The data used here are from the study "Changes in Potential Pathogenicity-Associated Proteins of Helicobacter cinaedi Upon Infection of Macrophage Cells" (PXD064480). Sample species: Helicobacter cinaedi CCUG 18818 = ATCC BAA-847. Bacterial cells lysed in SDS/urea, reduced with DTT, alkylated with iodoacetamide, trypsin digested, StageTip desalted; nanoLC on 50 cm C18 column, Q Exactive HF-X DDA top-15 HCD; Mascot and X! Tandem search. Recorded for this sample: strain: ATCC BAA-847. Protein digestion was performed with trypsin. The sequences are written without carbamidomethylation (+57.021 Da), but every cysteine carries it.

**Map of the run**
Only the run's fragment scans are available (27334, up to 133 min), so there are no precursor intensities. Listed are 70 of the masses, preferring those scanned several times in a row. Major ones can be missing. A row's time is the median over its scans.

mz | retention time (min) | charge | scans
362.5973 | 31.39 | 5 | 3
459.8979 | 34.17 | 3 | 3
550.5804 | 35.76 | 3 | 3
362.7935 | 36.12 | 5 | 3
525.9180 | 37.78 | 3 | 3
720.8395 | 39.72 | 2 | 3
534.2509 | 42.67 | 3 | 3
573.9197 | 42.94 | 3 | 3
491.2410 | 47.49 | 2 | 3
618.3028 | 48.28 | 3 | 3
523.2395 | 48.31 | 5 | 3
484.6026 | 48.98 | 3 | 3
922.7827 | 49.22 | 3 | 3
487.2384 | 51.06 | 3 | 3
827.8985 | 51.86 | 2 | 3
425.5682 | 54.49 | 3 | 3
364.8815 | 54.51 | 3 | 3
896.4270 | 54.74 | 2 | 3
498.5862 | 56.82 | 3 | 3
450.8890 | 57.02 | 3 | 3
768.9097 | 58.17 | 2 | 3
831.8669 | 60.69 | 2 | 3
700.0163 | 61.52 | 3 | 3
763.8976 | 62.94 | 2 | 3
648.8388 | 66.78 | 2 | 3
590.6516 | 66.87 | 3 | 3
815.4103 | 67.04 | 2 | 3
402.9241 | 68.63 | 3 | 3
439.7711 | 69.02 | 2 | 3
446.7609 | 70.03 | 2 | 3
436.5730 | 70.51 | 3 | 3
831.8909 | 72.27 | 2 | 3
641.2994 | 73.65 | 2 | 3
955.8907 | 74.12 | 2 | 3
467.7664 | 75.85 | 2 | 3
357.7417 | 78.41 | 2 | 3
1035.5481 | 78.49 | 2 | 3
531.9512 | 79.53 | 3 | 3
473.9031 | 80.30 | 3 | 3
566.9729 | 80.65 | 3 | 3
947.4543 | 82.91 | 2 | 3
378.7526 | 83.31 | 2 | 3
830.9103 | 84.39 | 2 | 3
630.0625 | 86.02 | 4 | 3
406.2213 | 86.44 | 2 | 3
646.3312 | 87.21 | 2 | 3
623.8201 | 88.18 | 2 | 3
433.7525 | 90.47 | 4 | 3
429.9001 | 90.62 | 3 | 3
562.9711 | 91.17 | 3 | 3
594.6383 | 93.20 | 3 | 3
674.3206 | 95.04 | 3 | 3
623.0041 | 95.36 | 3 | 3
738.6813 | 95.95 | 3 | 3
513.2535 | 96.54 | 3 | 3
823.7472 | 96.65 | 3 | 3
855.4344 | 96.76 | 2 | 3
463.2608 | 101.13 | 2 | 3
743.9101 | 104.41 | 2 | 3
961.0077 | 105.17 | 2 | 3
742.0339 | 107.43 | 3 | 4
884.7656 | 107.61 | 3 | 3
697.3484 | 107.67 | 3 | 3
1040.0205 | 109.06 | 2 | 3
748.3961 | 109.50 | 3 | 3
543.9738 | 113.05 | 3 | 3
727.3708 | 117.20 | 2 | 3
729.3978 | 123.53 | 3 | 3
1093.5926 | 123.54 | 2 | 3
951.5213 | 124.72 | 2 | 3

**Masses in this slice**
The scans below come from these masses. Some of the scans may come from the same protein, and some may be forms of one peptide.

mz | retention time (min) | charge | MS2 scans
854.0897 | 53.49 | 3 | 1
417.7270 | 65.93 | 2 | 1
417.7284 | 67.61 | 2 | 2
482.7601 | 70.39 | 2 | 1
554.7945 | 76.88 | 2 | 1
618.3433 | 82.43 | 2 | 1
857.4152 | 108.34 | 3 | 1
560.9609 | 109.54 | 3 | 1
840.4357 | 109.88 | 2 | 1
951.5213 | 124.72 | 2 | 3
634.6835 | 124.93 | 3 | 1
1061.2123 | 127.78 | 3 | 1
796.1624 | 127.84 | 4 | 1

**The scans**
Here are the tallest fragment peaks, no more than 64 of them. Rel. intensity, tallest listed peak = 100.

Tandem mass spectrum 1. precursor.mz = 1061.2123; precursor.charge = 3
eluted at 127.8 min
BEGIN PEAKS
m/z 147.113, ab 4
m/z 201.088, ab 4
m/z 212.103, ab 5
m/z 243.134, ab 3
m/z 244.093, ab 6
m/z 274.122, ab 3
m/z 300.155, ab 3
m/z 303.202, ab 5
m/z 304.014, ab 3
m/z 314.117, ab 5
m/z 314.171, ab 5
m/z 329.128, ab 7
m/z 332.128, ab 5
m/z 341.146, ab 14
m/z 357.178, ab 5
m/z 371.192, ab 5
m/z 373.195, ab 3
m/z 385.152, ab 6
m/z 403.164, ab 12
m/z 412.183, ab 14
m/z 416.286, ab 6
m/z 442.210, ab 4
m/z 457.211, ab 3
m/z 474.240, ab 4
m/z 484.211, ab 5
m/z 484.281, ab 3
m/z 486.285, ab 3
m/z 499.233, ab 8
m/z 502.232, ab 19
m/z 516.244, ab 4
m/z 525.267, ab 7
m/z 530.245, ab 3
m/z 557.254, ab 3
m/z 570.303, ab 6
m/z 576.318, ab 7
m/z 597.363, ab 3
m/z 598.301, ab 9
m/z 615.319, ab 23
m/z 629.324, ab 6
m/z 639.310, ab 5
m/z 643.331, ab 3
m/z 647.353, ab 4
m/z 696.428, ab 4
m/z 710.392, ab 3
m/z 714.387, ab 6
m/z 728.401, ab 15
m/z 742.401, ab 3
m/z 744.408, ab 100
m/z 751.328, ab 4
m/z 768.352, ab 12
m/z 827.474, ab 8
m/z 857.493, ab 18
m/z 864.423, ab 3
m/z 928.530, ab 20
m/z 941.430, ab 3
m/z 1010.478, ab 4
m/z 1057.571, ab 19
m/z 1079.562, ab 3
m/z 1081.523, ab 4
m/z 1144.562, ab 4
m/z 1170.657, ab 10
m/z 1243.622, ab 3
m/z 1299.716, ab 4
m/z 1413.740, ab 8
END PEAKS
First choice: EAMAVILVDSDVPNEAINELEAIPACLGVK selected as M+1
How sure: 98%
Protein: D-3-phosphoglycerate dehydrogenase (serA, A0AAI8MLS1)
Annotated peaks: y1 (147.113), y3 (303.202), y4 (416.286), y5 (576.318), y6 (647.353), y7 (744.408), y8 (857.493), y9 (928.530), y10 (1057.571), y11 (1170.657), y13 (1413.740), b2 (201.088), b3 (332.128), b4 (403.164), b5 (502.232), b6 (615.319), b7 (728.401), b8 (827.474), b11 (1144.562), b12 (1243.622), b3-H2O (314.117), b4-H2O (385.152), b7-H2O (710.392), a5 (474.240), int(PN) (212.103), int(EL) (243.134), int(NE) (244.093), int(CL) (274.122), int(EAI) (314.171), int(PAC) (329.128), int(PNE) (341.146), int(INE) (357.178), int(PNEA) (412.183), int(IPAC) (442.210), int(PACLG) (499.233), int(PNEAI) (525.267), int(PACLGV) (598.301), int(PNEAIN) (639.310)

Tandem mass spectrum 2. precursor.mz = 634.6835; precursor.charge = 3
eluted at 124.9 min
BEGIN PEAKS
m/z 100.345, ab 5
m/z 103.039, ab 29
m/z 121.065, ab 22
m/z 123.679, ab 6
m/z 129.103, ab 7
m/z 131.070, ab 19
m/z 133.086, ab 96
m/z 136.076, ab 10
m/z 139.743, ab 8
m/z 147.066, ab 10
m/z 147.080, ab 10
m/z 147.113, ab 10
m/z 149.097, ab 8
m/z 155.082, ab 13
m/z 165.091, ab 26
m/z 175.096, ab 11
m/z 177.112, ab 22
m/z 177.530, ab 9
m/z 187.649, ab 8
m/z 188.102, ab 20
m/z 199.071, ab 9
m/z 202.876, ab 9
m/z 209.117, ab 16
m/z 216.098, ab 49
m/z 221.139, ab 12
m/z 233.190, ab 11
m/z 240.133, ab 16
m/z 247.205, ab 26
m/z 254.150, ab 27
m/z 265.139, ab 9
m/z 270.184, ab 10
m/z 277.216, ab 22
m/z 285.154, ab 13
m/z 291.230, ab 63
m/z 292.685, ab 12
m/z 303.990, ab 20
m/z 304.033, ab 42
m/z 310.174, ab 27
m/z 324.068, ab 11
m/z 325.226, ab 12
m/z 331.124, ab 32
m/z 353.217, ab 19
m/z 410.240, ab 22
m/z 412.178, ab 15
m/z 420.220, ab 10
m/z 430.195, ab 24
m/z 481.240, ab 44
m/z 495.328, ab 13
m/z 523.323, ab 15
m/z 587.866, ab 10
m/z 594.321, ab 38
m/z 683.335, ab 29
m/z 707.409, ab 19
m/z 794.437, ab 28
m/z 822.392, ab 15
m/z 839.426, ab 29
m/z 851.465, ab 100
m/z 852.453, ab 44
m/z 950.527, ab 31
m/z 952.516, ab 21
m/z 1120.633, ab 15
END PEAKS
First choice: NTDVPGVVGLVGSILGNYK
How sure: 99%
Protein: D-3-phosphoglycerate dehydrogenase (serA, A0AAI8MLS1)
Annotated peaks: y1 (147.113), y2 (310.174), y4 (481.240), y5 (594.321), y6 (707.409), y7 (794.437), y8 (851.465), y9 (950.527), y11 (1120.633), b2 (216.098), b3 (331.124), b4 (430.195), b7 (683.335), b9 (839.426), b10 (952.516), y1-H2O (129.103), y2-NH3(2+) (147.080), b2-NH3 (199.071), b4-H2O (412.178), b9-NH3 (822.392), a2 (188.102), int(PG) (155.082), int(VPG) (254.150), int(VGL) (270.184), int(LGN) (285.154), int(VPGV) (353.217), int(PGVVG) (410.240), int(PGVVGL) (523.323), imm(Y) (136.076)

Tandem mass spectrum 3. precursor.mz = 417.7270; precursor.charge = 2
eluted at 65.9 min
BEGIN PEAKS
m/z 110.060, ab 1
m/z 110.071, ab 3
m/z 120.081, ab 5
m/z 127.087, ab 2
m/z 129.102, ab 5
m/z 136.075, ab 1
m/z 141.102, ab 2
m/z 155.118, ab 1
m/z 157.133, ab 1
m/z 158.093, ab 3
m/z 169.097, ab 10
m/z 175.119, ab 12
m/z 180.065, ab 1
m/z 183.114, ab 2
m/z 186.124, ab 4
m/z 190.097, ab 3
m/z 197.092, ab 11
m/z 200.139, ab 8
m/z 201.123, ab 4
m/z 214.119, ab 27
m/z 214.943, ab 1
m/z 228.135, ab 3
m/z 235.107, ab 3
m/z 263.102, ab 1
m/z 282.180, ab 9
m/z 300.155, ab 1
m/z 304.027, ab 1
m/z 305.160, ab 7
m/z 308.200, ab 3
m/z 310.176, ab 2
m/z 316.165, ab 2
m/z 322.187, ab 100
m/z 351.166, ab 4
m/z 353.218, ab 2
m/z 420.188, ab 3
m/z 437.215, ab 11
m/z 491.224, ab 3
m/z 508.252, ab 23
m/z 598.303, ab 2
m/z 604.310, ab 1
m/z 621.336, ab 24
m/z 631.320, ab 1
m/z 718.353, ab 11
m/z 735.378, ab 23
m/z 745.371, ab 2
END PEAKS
First choice: VNIADFR
How sure: 99%
Protein: D-3-phosphoglycerate dehydrogenase (serA, A0AAI8MLS1)
Annotated peaks: y1 (175.119), y2 (322.187), y3 (437.215), y4 (508.252), y5 (621.336), y6 (735.378), b2 (214.119), y1-NH3 (158.093), y2-NH3 (305.160), y3-NH3 (420.188), y4-NH3 (491.224), y5-NH3 (604.310), y6-NH3 (718.353), b2-NH3 (197.092), b3-NH3 (310.176), a2 (186.124), int(NI-CO) (200.139), int(NI) (228.135), int(DF-CO) (235.107), int(DF) (263.102), int(IAD) (300.155), imm(F) (120.081)

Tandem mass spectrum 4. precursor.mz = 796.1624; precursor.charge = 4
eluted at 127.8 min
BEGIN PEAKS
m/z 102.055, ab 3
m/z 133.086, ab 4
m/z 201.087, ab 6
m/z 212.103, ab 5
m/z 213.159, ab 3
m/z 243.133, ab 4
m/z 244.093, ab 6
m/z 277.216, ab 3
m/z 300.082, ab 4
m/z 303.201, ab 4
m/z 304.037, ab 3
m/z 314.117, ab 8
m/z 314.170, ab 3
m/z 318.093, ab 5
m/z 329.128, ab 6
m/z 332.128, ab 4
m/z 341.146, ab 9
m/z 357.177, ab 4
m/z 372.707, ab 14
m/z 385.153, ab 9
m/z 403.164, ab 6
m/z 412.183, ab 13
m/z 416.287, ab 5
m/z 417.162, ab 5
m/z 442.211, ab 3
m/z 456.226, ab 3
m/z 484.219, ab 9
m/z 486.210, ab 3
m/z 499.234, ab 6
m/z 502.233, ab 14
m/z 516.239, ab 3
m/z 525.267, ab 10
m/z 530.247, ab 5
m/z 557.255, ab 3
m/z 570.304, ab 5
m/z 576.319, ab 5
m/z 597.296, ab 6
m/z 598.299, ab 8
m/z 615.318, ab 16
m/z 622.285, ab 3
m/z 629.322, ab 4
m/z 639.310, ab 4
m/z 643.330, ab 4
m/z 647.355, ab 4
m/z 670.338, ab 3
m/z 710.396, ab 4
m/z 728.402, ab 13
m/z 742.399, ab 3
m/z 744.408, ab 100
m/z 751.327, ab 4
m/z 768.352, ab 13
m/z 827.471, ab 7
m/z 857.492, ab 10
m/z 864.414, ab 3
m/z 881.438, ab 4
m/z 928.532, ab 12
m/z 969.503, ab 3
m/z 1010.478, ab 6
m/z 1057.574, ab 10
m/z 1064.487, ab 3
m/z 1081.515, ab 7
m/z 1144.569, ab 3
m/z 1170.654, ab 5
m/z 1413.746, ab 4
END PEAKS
First choice: EAMAVILVDSDVPNEAINELEAIPACLGVK selected as M+1
How sure: 99%
Protein: D-3-phosphoglycerate dehydrogenase (serA, A0AAI8MLS1)
Annotated peaks: y3 (303.201), y4 (416.287), y5 (576.319), y6 (647.355), y7 (744.408), y7(2+) (372.707), y8 (857.492), y9 (928.532), y10 (1057.574), y11 (1170.654), y13 (1413.746), y18(2+) (969.503), b2 (201.087), b3 (332.128), b4 (403.164), b5 (502.233), b6 (615.318), b7 (728.402), b8 (827.471), b3-H2O (314.117), b4-H2O (385.153), b5-H2O (484.219), b7-H2O (710.396), a1 (102.055), int(PN) (212.103), int(VI) (213.159), int(EL) (243.133), int(NE) (244.093), int(DSD-H2O) (300.082), int(EAI) (314.170), int(DSD) (318.093), int(PAC) (329.128), int(PNE) (341.146), int(INE) (357.177), int(PNEA) (412.183), int(VDSD) (417.162), int(IPAC) (442.211), int(PACLG) (499.234), int(PNEAI) (525.267), int(PACLGV) (598.299), int(PNEAIN) (639.310)

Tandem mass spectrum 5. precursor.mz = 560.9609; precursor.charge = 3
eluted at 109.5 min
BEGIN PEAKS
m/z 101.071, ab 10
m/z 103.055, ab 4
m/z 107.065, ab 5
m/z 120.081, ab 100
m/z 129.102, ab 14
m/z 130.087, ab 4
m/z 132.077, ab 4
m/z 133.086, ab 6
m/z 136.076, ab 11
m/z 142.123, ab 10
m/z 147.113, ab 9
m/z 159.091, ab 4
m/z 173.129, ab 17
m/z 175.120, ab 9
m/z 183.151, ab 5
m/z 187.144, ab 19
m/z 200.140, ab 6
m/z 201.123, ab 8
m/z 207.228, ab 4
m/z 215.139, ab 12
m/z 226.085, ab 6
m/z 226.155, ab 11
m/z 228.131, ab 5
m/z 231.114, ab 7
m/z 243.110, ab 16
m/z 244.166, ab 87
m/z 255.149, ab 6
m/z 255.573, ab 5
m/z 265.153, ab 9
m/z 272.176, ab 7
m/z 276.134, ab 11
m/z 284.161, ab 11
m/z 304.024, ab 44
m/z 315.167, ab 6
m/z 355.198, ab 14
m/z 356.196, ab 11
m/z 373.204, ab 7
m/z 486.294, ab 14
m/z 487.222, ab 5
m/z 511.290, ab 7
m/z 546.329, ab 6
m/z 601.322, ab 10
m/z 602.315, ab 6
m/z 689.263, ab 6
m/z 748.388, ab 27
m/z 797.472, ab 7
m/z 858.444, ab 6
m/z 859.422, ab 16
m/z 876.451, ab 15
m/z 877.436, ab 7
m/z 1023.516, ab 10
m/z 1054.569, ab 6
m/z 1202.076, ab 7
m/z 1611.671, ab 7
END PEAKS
First choice: ITSINQFQFDIEPK selected as M+1
How sure: 99%
Protein: D-3-phosphoglycerate dehydrogenase (serA, A0AAI8MLS1)
Annotated peaks: y1 (147.113), y2 (244.166), y3 (373.204), y4 (486.294), y5 (601.322), y6 (748.388), y7 (876.451), y8 (1023.516), b2 (215.139), y1-H2O (129.102), y1-NH3 (130.087), y2-H2O (226.155), y3-H2O (355.198), y7-H2O (858.444), y7-NH3 (859.422), b3-H2O (284.161), b5-H2O (511.290), a2 (187.144), int(SI-CO) (173.129), int(SI) (201.123), int(NQ) (243.110), int(QF) (276.134), int(SIN) (315.167), int(INQ) (356.196), imm(Q) (101.071), imm(F) (120.081)

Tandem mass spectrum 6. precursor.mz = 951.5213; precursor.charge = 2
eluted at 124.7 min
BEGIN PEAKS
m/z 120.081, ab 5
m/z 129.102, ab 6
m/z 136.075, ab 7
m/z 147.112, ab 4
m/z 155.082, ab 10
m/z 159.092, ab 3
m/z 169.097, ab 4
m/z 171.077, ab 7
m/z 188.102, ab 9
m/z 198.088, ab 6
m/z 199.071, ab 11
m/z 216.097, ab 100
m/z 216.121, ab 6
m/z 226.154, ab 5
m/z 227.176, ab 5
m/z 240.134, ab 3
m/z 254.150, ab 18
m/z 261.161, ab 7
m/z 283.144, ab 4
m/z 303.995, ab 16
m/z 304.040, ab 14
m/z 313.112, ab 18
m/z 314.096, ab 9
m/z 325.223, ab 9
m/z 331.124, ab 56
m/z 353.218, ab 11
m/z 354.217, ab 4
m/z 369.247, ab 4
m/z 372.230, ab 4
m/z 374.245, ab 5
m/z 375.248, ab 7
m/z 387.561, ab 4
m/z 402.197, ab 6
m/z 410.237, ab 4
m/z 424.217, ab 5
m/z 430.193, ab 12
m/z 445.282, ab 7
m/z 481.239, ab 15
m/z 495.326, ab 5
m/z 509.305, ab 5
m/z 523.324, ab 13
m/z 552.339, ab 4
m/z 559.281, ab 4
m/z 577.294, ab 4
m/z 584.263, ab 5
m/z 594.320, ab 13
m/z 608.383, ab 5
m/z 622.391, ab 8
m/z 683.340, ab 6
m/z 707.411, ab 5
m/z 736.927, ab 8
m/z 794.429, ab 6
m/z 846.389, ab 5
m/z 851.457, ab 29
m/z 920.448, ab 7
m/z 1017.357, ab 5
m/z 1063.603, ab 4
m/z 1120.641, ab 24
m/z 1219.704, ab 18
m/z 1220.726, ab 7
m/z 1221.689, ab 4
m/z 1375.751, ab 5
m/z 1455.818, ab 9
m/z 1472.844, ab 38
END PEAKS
The same neutral mass as scan 2, in a different charge state and at about the same time. Shared peaks include that scan's b7, y1, y4, y5, y6, y7, y8 and y11.
First choice: NTDVPGVVGLVGSILGNYK
How sure: 99%
Protein: D-3-phosphoglycerate dehydrogenase (serA, A0AAI8MLS1)
Annotated peaks: y1 (147.112), y3 (424.217), y4 (481.239), y5 (594.320), y6 (707.411), y7 (794.429), y8 (851.457), y10 (1063.603), y11 (1120.641), y12 (1219.704), y15 (1472.844), y15(2+) (736.927), b2 (216.097), b3 (331.124), b4 (430.193), b6 (584.263), b7 (683.340), y1-H2O (129.102), y5-NH3 (577.294), y15-NH3 (1455.818), b2-H2O (198.088), b2-NH3 (199.071), b3-H2O (313.112), b3-NH3 (314.096), a2 (188.102), a4 (402.197), int(PG) (155.082), int(IL) (227.176), int(VPG) (254.150), int(VPGV) (353.218), int(VVGL) (369.247), int(PGVVG) (410.237), int(PGVVGL) (523.324), imm(Y) (136.075)

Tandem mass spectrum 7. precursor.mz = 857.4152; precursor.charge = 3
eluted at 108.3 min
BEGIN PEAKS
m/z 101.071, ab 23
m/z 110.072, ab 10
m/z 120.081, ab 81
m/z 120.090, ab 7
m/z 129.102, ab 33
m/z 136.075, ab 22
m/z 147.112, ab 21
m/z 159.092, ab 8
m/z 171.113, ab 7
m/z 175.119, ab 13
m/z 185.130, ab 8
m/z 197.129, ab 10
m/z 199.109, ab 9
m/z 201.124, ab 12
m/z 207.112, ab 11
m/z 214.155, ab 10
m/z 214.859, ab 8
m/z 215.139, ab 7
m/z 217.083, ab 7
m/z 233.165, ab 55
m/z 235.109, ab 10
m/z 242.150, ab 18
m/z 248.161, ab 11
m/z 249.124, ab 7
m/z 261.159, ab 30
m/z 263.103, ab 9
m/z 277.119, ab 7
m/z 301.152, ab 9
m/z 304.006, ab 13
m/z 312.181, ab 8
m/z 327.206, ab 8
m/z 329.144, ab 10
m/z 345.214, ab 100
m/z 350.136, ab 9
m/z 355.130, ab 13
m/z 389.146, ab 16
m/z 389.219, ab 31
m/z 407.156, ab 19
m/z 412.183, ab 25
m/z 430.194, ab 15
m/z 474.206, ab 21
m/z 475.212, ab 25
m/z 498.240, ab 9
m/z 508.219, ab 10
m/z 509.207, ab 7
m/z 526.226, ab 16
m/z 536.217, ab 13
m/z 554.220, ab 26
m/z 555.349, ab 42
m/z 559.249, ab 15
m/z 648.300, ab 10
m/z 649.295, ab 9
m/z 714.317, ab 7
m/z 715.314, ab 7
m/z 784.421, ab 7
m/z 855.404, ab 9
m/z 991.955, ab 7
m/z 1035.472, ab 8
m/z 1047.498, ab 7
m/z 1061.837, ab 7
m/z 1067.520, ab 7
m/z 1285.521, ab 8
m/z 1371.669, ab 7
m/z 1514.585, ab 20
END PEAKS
First choice: FLQISFDTSCSTHYVGGDPIPTK
How sure: 90%
Protein: tRNA (guanine-N(7)-)-methyltransferase (trmB, A0AAI8MP64)
Annotated peaks: y1 (147.112), y2 (248.161), y3 (345.214), y5 (555.349), y8 (784.421), b2 (261.159), b3 (389.219), y1-H2O (129.102), y3-H2O (327.206), a2 (233.165), int(PT-CO) (171.113), int(PT) (199.109), int(IS) (201.124), int(SF-CO) (207.112), int(LQ-CO) (214.155), int(DT) (217.083), int(SF) (235.109), int(LQ) (242.150), int(FD) (263.103), int(VGGD) (329.144), int(SFD) (350.136), imm(Q) (101.071), imm(H) (110.072), imm(F) (120.081), imm(Y) (136.075)

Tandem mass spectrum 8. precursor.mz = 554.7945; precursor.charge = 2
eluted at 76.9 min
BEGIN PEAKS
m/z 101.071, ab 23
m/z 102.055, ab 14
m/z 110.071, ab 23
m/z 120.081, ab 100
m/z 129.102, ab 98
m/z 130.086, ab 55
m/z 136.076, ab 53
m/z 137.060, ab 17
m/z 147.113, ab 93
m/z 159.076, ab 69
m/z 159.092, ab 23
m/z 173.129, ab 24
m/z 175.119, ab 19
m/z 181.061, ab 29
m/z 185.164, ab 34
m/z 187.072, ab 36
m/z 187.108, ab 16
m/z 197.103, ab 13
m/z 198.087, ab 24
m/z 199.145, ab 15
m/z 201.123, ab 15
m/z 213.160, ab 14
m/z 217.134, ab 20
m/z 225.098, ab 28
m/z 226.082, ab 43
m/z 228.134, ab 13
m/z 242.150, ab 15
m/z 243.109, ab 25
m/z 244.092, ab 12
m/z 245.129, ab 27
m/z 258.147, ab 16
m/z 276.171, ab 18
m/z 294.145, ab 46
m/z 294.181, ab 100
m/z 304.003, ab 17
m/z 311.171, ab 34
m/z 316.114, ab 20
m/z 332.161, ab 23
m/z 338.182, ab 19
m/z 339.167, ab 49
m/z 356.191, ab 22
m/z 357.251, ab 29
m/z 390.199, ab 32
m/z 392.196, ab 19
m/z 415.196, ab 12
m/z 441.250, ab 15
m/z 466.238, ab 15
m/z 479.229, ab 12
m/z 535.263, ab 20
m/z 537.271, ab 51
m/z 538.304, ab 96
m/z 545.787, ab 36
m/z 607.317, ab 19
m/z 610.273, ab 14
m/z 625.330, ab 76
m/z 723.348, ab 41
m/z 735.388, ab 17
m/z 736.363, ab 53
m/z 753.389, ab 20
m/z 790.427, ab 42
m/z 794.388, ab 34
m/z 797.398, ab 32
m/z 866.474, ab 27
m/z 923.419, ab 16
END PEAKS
First choice: QNLQSPFFK
How sure: 99%
Protein: tRNA (guanine-N(7)-)-methyltransferase (trmB, A0AAI8MP64)
Annotated peaks: y1 (147.113), y2 (294.181), y3 (441.250), y4 (538.304), y5 (625.330), y6 (753.389), y7 (866.474), b2 (243.109), b3 (356.191), y1-H2O (129.102), y1-NH3 (130.086), y2-H2O (276.171), y5-H2O (607.317), y6-H2O (735.388), y6-NH3 (736.363), b2-H2O (225.098), b2-NH3 (226.082), b3-H2O (338.182), b3-NH3 (339.167), b4-H2O (466.238), b7-H2O (797.398), a1 (101.071), precursor-H2O(2+) (545.787), int(PF-CO) (217.134), int(NL) (228.134), int(LQ) (242.150), int(PF) (245.129), int(SPF) (332.161), int(PFF) (392.196), int(SPFF) (479.229), imm(F) (120.081)

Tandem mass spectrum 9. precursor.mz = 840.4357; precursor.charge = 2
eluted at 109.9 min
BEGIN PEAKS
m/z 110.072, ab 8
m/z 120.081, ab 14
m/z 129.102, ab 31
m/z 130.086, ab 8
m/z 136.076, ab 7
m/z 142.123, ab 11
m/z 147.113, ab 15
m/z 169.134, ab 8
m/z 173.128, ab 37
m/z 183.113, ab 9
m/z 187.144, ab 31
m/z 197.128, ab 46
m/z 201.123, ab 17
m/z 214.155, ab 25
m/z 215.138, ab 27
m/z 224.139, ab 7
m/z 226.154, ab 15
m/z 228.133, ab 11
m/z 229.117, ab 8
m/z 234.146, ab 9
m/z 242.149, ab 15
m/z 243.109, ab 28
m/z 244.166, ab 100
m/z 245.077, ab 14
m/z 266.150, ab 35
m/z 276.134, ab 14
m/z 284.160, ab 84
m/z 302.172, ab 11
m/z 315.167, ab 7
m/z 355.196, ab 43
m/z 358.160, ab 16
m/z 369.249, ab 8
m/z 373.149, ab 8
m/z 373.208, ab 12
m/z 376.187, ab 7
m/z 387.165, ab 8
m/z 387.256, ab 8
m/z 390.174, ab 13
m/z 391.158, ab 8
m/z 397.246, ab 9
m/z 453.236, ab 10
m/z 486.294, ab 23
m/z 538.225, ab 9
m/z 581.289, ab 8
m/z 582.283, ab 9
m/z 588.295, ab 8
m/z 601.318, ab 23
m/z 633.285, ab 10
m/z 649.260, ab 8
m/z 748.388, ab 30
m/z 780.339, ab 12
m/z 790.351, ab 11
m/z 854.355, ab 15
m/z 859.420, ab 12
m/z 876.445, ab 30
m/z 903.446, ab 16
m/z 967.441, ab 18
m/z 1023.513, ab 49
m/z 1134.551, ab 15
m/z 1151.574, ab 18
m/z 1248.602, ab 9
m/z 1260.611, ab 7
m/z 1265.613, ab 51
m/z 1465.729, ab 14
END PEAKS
First choice: ITSINQFQFDIEPK
How sure: 99%
Protein: D-3-phosphoglycerate dehydrogenase (serA, A0AAI8MLS1)
Annotated peaks: y1 (147.113), y2 (244.166), y3 (373.208), y4 (486.294), y5 (601.318), y6 (748.388), y7 (876.445), y8 (1023.513), y9 (1151.574), y10 (1265.613), y12 (1465.729), b2 (215.138), b3 (302.172), y1-H2O (129.102), y1-NH3 (130.086), y2-H2O (226.154), y3-H2O (355.196), y7-NH3 (859.420), y9-NH3 (1134.551), b2-H2O (197.128), b3-H2O (284.160), b4-H2O (397.246), a2 (187.144), int(SI-CO) (173.128), int(SI-H2O) (183.113), int(SI) (201.123), int(IN) (228.133), int(DI) (229.117), int(NQ) (243.109), int(QF) (276.134), int(SIN) (315.167), int(DIE) (358.160), int(FDI) (376.187), int(NQF) (390.174), int(QFD) (391.158), int(FQFD) (538.225), imm(F) (120.081)

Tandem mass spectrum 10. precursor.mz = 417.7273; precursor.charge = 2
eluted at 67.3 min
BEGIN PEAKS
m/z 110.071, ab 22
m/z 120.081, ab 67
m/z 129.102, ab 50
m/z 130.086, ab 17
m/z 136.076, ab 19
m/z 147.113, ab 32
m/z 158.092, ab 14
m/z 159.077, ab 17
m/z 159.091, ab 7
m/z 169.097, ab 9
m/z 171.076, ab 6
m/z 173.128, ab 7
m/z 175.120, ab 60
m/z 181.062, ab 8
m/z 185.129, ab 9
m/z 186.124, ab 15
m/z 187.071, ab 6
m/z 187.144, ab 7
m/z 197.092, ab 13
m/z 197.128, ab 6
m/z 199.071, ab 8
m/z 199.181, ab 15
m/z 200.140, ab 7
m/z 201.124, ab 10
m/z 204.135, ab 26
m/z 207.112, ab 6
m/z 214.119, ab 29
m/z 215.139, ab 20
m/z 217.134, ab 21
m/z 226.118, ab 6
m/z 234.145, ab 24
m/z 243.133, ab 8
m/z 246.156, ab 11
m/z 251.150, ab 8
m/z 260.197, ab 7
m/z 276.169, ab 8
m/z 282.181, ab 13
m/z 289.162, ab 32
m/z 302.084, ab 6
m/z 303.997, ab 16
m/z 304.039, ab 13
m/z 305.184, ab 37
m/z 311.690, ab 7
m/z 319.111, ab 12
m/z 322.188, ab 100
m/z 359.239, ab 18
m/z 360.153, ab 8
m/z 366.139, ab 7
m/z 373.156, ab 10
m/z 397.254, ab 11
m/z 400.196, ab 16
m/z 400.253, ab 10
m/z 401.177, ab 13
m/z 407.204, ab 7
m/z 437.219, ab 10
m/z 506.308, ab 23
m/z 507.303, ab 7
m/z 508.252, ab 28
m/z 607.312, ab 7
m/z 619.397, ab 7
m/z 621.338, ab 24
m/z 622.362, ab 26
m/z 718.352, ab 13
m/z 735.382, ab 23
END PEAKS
Same precursor as scan 3. The peaks in common include that scan's b2, y1, y2, y3, y4, y5 and y6.
First choice: VNIADFR
How sure: 99%
Protein: D-3-phosphoglycerate dehydrogenase (serA, A0AAI8MLS1)
Annotated peaks: y1 (175.120), y2 (322.188), y3 (437.219), y4 (508.252), y5 (621.338), y6 (735.382), b2 (214.119), y1-NH3 (158.092), y6-NH3 (718.352), b2-NH3 (197.092), a2 (186.124), imm(F) (120.081)

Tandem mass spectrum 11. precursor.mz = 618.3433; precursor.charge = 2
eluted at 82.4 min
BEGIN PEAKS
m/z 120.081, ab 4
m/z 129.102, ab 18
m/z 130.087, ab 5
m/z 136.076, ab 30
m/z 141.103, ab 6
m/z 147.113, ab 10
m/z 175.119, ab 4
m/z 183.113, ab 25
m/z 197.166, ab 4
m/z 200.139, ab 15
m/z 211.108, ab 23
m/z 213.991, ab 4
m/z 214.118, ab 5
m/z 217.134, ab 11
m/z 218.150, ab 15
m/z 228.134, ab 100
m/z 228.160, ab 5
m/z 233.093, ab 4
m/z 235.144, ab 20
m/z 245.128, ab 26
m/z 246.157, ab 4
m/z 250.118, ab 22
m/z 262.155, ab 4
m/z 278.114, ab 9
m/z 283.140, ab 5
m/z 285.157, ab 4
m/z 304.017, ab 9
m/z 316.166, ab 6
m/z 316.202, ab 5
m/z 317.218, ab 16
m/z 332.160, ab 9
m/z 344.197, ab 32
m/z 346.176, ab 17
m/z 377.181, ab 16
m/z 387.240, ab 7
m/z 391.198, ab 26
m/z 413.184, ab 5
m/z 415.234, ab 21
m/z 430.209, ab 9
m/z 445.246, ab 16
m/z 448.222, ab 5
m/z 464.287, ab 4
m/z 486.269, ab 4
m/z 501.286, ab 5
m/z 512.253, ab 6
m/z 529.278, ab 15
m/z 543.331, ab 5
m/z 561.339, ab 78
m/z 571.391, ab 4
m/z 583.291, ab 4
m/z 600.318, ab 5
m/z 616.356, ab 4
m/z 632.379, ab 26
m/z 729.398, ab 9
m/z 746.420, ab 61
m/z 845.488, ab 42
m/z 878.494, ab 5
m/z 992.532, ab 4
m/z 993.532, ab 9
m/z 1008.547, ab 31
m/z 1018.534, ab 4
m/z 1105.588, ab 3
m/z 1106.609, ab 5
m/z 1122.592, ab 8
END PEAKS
First choice: INYVNAPFVAK
How sure: 99%
Protein: D-3-phosphoglycerate dehydrogenase (serA, A0AAI8MLS1)
Annotated peaks: y1 (147.113), y2 (218.150), y3 (317.218), y4 (464.287), y5 (561.339), y6 (632.379), y7 (746.420), y8 (845.488), y9 (1008.547), y10 (1122.592), b2 (228.134), b3 (391.198), b9 (1018.534), y1-H2O (129.102), y1-NH3 (130.087), y7-NH3 (729.398), b2-NH3 (211.108), a2 (200.139), int(VN) (214.118), int(PF-CO) (217.134), int(PF) (245.128), int(NY-CO) (250.118), int(NY) (278.114), int(NAP) (283.140), int(VNA) (285.157), int(APF) (316.166), int(PFV) (344.197), int(NYV) (377.181), int(APFV) (415.234), int(NAPF) (430.209), int(YVNA) (448.222), imm(F) (120.081), imm(Y) (136.076)

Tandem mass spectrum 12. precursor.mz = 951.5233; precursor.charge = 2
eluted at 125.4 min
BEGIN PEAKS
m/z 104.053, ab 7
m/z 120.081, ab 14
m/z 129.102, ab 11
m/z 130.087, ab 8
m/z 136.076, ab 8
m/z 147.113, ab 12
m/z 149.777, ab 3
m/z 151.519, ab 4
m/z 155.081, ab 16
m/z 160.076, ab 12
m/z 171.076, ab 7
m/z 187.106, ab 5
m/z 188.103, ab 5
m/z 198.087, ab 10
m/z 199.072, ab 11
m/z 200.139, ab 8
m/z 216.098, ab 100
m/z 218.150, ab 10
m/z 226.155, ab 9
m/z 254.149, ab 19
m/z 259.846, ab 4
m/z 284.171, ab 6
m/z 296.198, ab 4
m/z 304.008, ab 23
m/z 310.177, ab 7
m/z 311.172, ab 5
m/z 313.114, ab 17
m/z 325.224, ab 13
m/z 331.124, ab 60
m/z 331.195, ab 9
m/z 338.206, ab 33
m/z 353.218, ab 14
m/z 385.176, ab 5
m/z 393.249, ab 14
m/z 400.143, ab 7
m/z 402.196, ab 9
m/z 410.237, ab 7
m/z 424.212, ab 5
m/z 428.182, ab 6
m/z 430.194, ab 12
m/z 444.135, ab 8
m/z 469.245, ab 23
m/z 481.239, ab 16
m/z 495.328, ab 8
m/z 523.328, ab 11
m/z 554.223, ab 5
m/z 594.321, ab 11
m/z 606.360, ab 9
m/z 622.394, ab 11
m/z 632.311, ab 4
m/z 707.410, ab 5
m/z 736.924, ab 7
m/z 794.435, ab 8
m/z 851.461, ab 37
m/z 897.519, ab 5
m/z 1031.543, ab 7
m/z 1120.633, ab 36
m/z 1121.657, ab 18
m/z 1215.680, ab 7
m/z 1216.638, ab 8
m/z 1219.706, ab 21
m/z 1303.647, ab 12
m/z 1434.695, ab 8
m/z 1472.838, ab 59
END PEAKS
The same neutral mass as scan 2, in a different charge state and at about the same time. The peaks in common include scan 2's y1, y2, y4, y5, y6, y7, y8 and y11.
First choice: NTDVPGVVGLVGSILGNYK
How sure: 99%
Protein: D-3-phosphoglycerate dehydrogenase (serA, A0AAI8MLS1)
Annotated peaks: y1 (147.113), y2 (310.177), y3 (424.212), y4 (481.239), y5 (594.321), y6 (707.410), y7 (794.435), y8 (851.461), y11 (1120.633), y12 (1219.706), y15 (1472.838), y15(2+) (736.924), b2 (216.098), b3 (331.124), b4 (430.194), y1-H2O (129.102), y1-NH3 (130.087), b2-H2O (198.087), b2-NH3 (199.072), b3-H2O (313.114), a2 (188.103), a4 (402.196), int(PG) (155.081), int(VPG) (254.149), int(VPGV) (353.218), int(PGVVG) (410.237), imm(Y) (136.076)

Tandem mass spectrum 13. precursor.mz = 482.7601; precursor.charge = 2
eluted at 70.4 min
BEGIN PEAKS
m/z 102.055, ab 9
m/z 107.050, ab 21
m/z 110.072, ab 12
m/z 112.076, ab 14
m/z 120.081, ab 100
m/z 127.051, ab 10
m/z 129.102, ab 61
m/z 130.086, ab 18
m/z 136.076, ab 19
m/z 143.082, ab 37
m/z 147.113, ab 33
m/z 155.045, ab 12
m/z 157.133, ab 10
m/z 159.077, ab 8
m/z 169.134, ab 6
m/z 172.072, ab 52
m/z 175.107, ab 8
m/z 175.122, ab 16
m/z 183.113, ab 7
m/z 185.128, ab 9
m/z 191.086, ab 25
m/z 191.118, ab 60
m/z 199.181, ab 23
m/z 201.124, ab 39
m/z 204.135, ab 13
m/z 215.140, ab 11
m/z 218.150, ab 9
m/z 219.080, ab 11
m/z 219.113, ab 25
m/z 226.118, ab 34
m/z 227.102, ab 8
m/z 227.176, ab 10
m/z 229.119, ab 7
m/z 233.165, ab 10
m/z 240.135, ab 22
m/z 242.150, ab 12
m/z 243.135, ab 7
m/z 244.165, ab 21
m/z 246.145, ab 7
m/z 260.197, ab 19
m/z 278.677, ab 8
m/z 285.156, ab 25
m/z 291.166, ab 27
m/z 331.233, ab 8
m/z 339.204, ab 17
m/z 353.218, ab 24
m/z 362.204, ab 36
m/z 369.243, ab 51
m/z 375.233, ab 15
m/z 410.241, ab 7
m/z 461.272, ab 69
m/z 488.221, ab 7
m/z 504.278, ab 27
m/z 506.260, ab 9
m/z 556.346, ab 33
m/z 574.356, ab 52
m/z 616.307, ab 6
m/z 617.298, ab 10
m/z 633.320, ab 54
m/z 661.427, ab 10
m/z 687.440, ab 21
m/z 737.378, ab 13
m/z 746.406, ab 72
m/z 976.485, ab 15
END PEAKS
First choice: AFLEESLR
How sure: 99%
Protein: tRNA (guanine-N(7)-)-methyltransferase (trmB, A0AAI8MP64)
Annotated peaks: y1 (175.122), y3 (375.233), y4 (504.278), y5 (633.320), y6 (746.406), b2 (219.113), a2 (191.118), imm(E) (102.055), imm(F) (120.081)

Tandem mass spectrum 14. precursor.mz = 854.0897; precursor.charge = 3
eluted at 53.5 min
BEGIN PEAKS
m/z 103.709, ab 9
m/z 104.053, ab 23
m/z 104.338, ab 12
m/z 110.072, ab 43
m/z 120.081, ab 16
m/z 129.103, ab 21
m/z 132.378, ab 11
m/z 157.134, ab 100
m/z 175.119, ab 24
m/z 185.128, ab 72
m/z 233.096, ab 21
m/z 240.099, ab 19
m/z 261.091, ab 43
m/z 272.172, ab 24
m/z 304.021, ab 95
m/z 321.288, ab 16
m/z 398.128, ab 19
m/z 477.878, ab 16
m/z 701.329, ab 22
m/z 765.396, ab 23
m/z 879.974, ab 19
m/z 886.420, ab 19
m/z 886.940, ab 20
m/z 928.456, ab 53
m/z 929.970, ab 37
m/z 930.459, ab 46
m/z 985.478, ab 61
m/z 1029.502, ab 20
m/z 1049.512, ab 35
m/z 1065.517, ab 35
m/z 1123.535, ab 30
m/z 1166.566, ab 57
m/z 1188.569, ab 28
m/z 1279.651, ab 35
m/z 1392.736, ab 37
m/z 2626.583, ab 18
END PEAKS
First choice: ALMEQQSNQHLITHNLNNNSPR selected as M+1
How sure: 65%
Close rivals: ALMEQQSN(+0.98)QHLITHNLNNNSPR (confidence 25%)
Either deamidation, or the instrument picked a heavier isotope.
Protein: tRNA (guanine-N(7)-)-methyltransferase (trmB, A0AAI8MP64)
Annotated peaks under the best match: y1 (175.119), y2 (272.172), y8 (928.456), y9 (1065.517), y10 (1166.566), y11 (1279.651), y12 (1392.736), y13(2+) (765.396), b2 (185.128), b6 (701.329), b16(2+) (929.970), y17-NH3(2+) (985.478), y18-NH3(2+) (1049.512), a2 (157.134), int(ME-CO) (233.096), int(ME) (261.091), imm(M) (104.053), imm(H) (110.072)

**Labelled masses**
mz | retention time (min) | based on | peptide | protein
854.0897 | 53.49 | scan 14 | ALMEQQSNQHLITHNLNNNSPR selected as M+1 (uncertain) | trmB
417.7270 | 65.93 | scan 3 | VNIADFR | serA
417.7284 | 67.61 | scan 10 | VNIADFR | serA
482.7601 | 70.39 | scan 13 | AFLEESLR | trmB
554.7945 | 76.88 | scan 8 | QNLQSPFFK | trmB
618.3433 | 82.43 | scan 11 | INYVNAPFVAK | serA
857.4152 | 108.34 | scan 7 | FLQISFDTSCSTHYVGGDPIPTK | trmB
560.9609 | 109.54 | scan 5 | ITSINQFQFDIEPK selected as M+1 | serA
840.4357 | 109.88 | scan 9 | ITSINQFQFDIEPK | serA
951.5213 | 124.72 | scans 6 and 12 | NTDVPGVVGLVGSILGNYK | serA
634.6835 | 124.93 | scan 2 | NTDVPGVVGLVGSILGNYK | serA
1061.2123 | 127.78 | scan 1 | EAMAVILVDSDVPNEAINELEAIPACLGVK selected as M+1 | serA
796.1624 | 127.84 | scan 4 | EAMAVILVDSDVPNEAINELEAIPACLGVK selected as M+1 | serA

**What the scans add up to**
- Scans 1, 2, 3, 4, 5, 6, 9, 10, 11 and 12: 5 peptides of D-3-phosphoglycerate dehydrogenase (serA, A0AAI8MLS1). These scans cover residues 384-394, 440-453, 461-486 and 493-522 of its 526 residues.
- Scans 7, 8, 13 and 14: 4 peptides of tRNA (guanine-N(7)-)-methyltransferase (trmB, A0AAI8MP64). These scans cover residues 97-127, 234-241 and 384-406 of its 427 residues.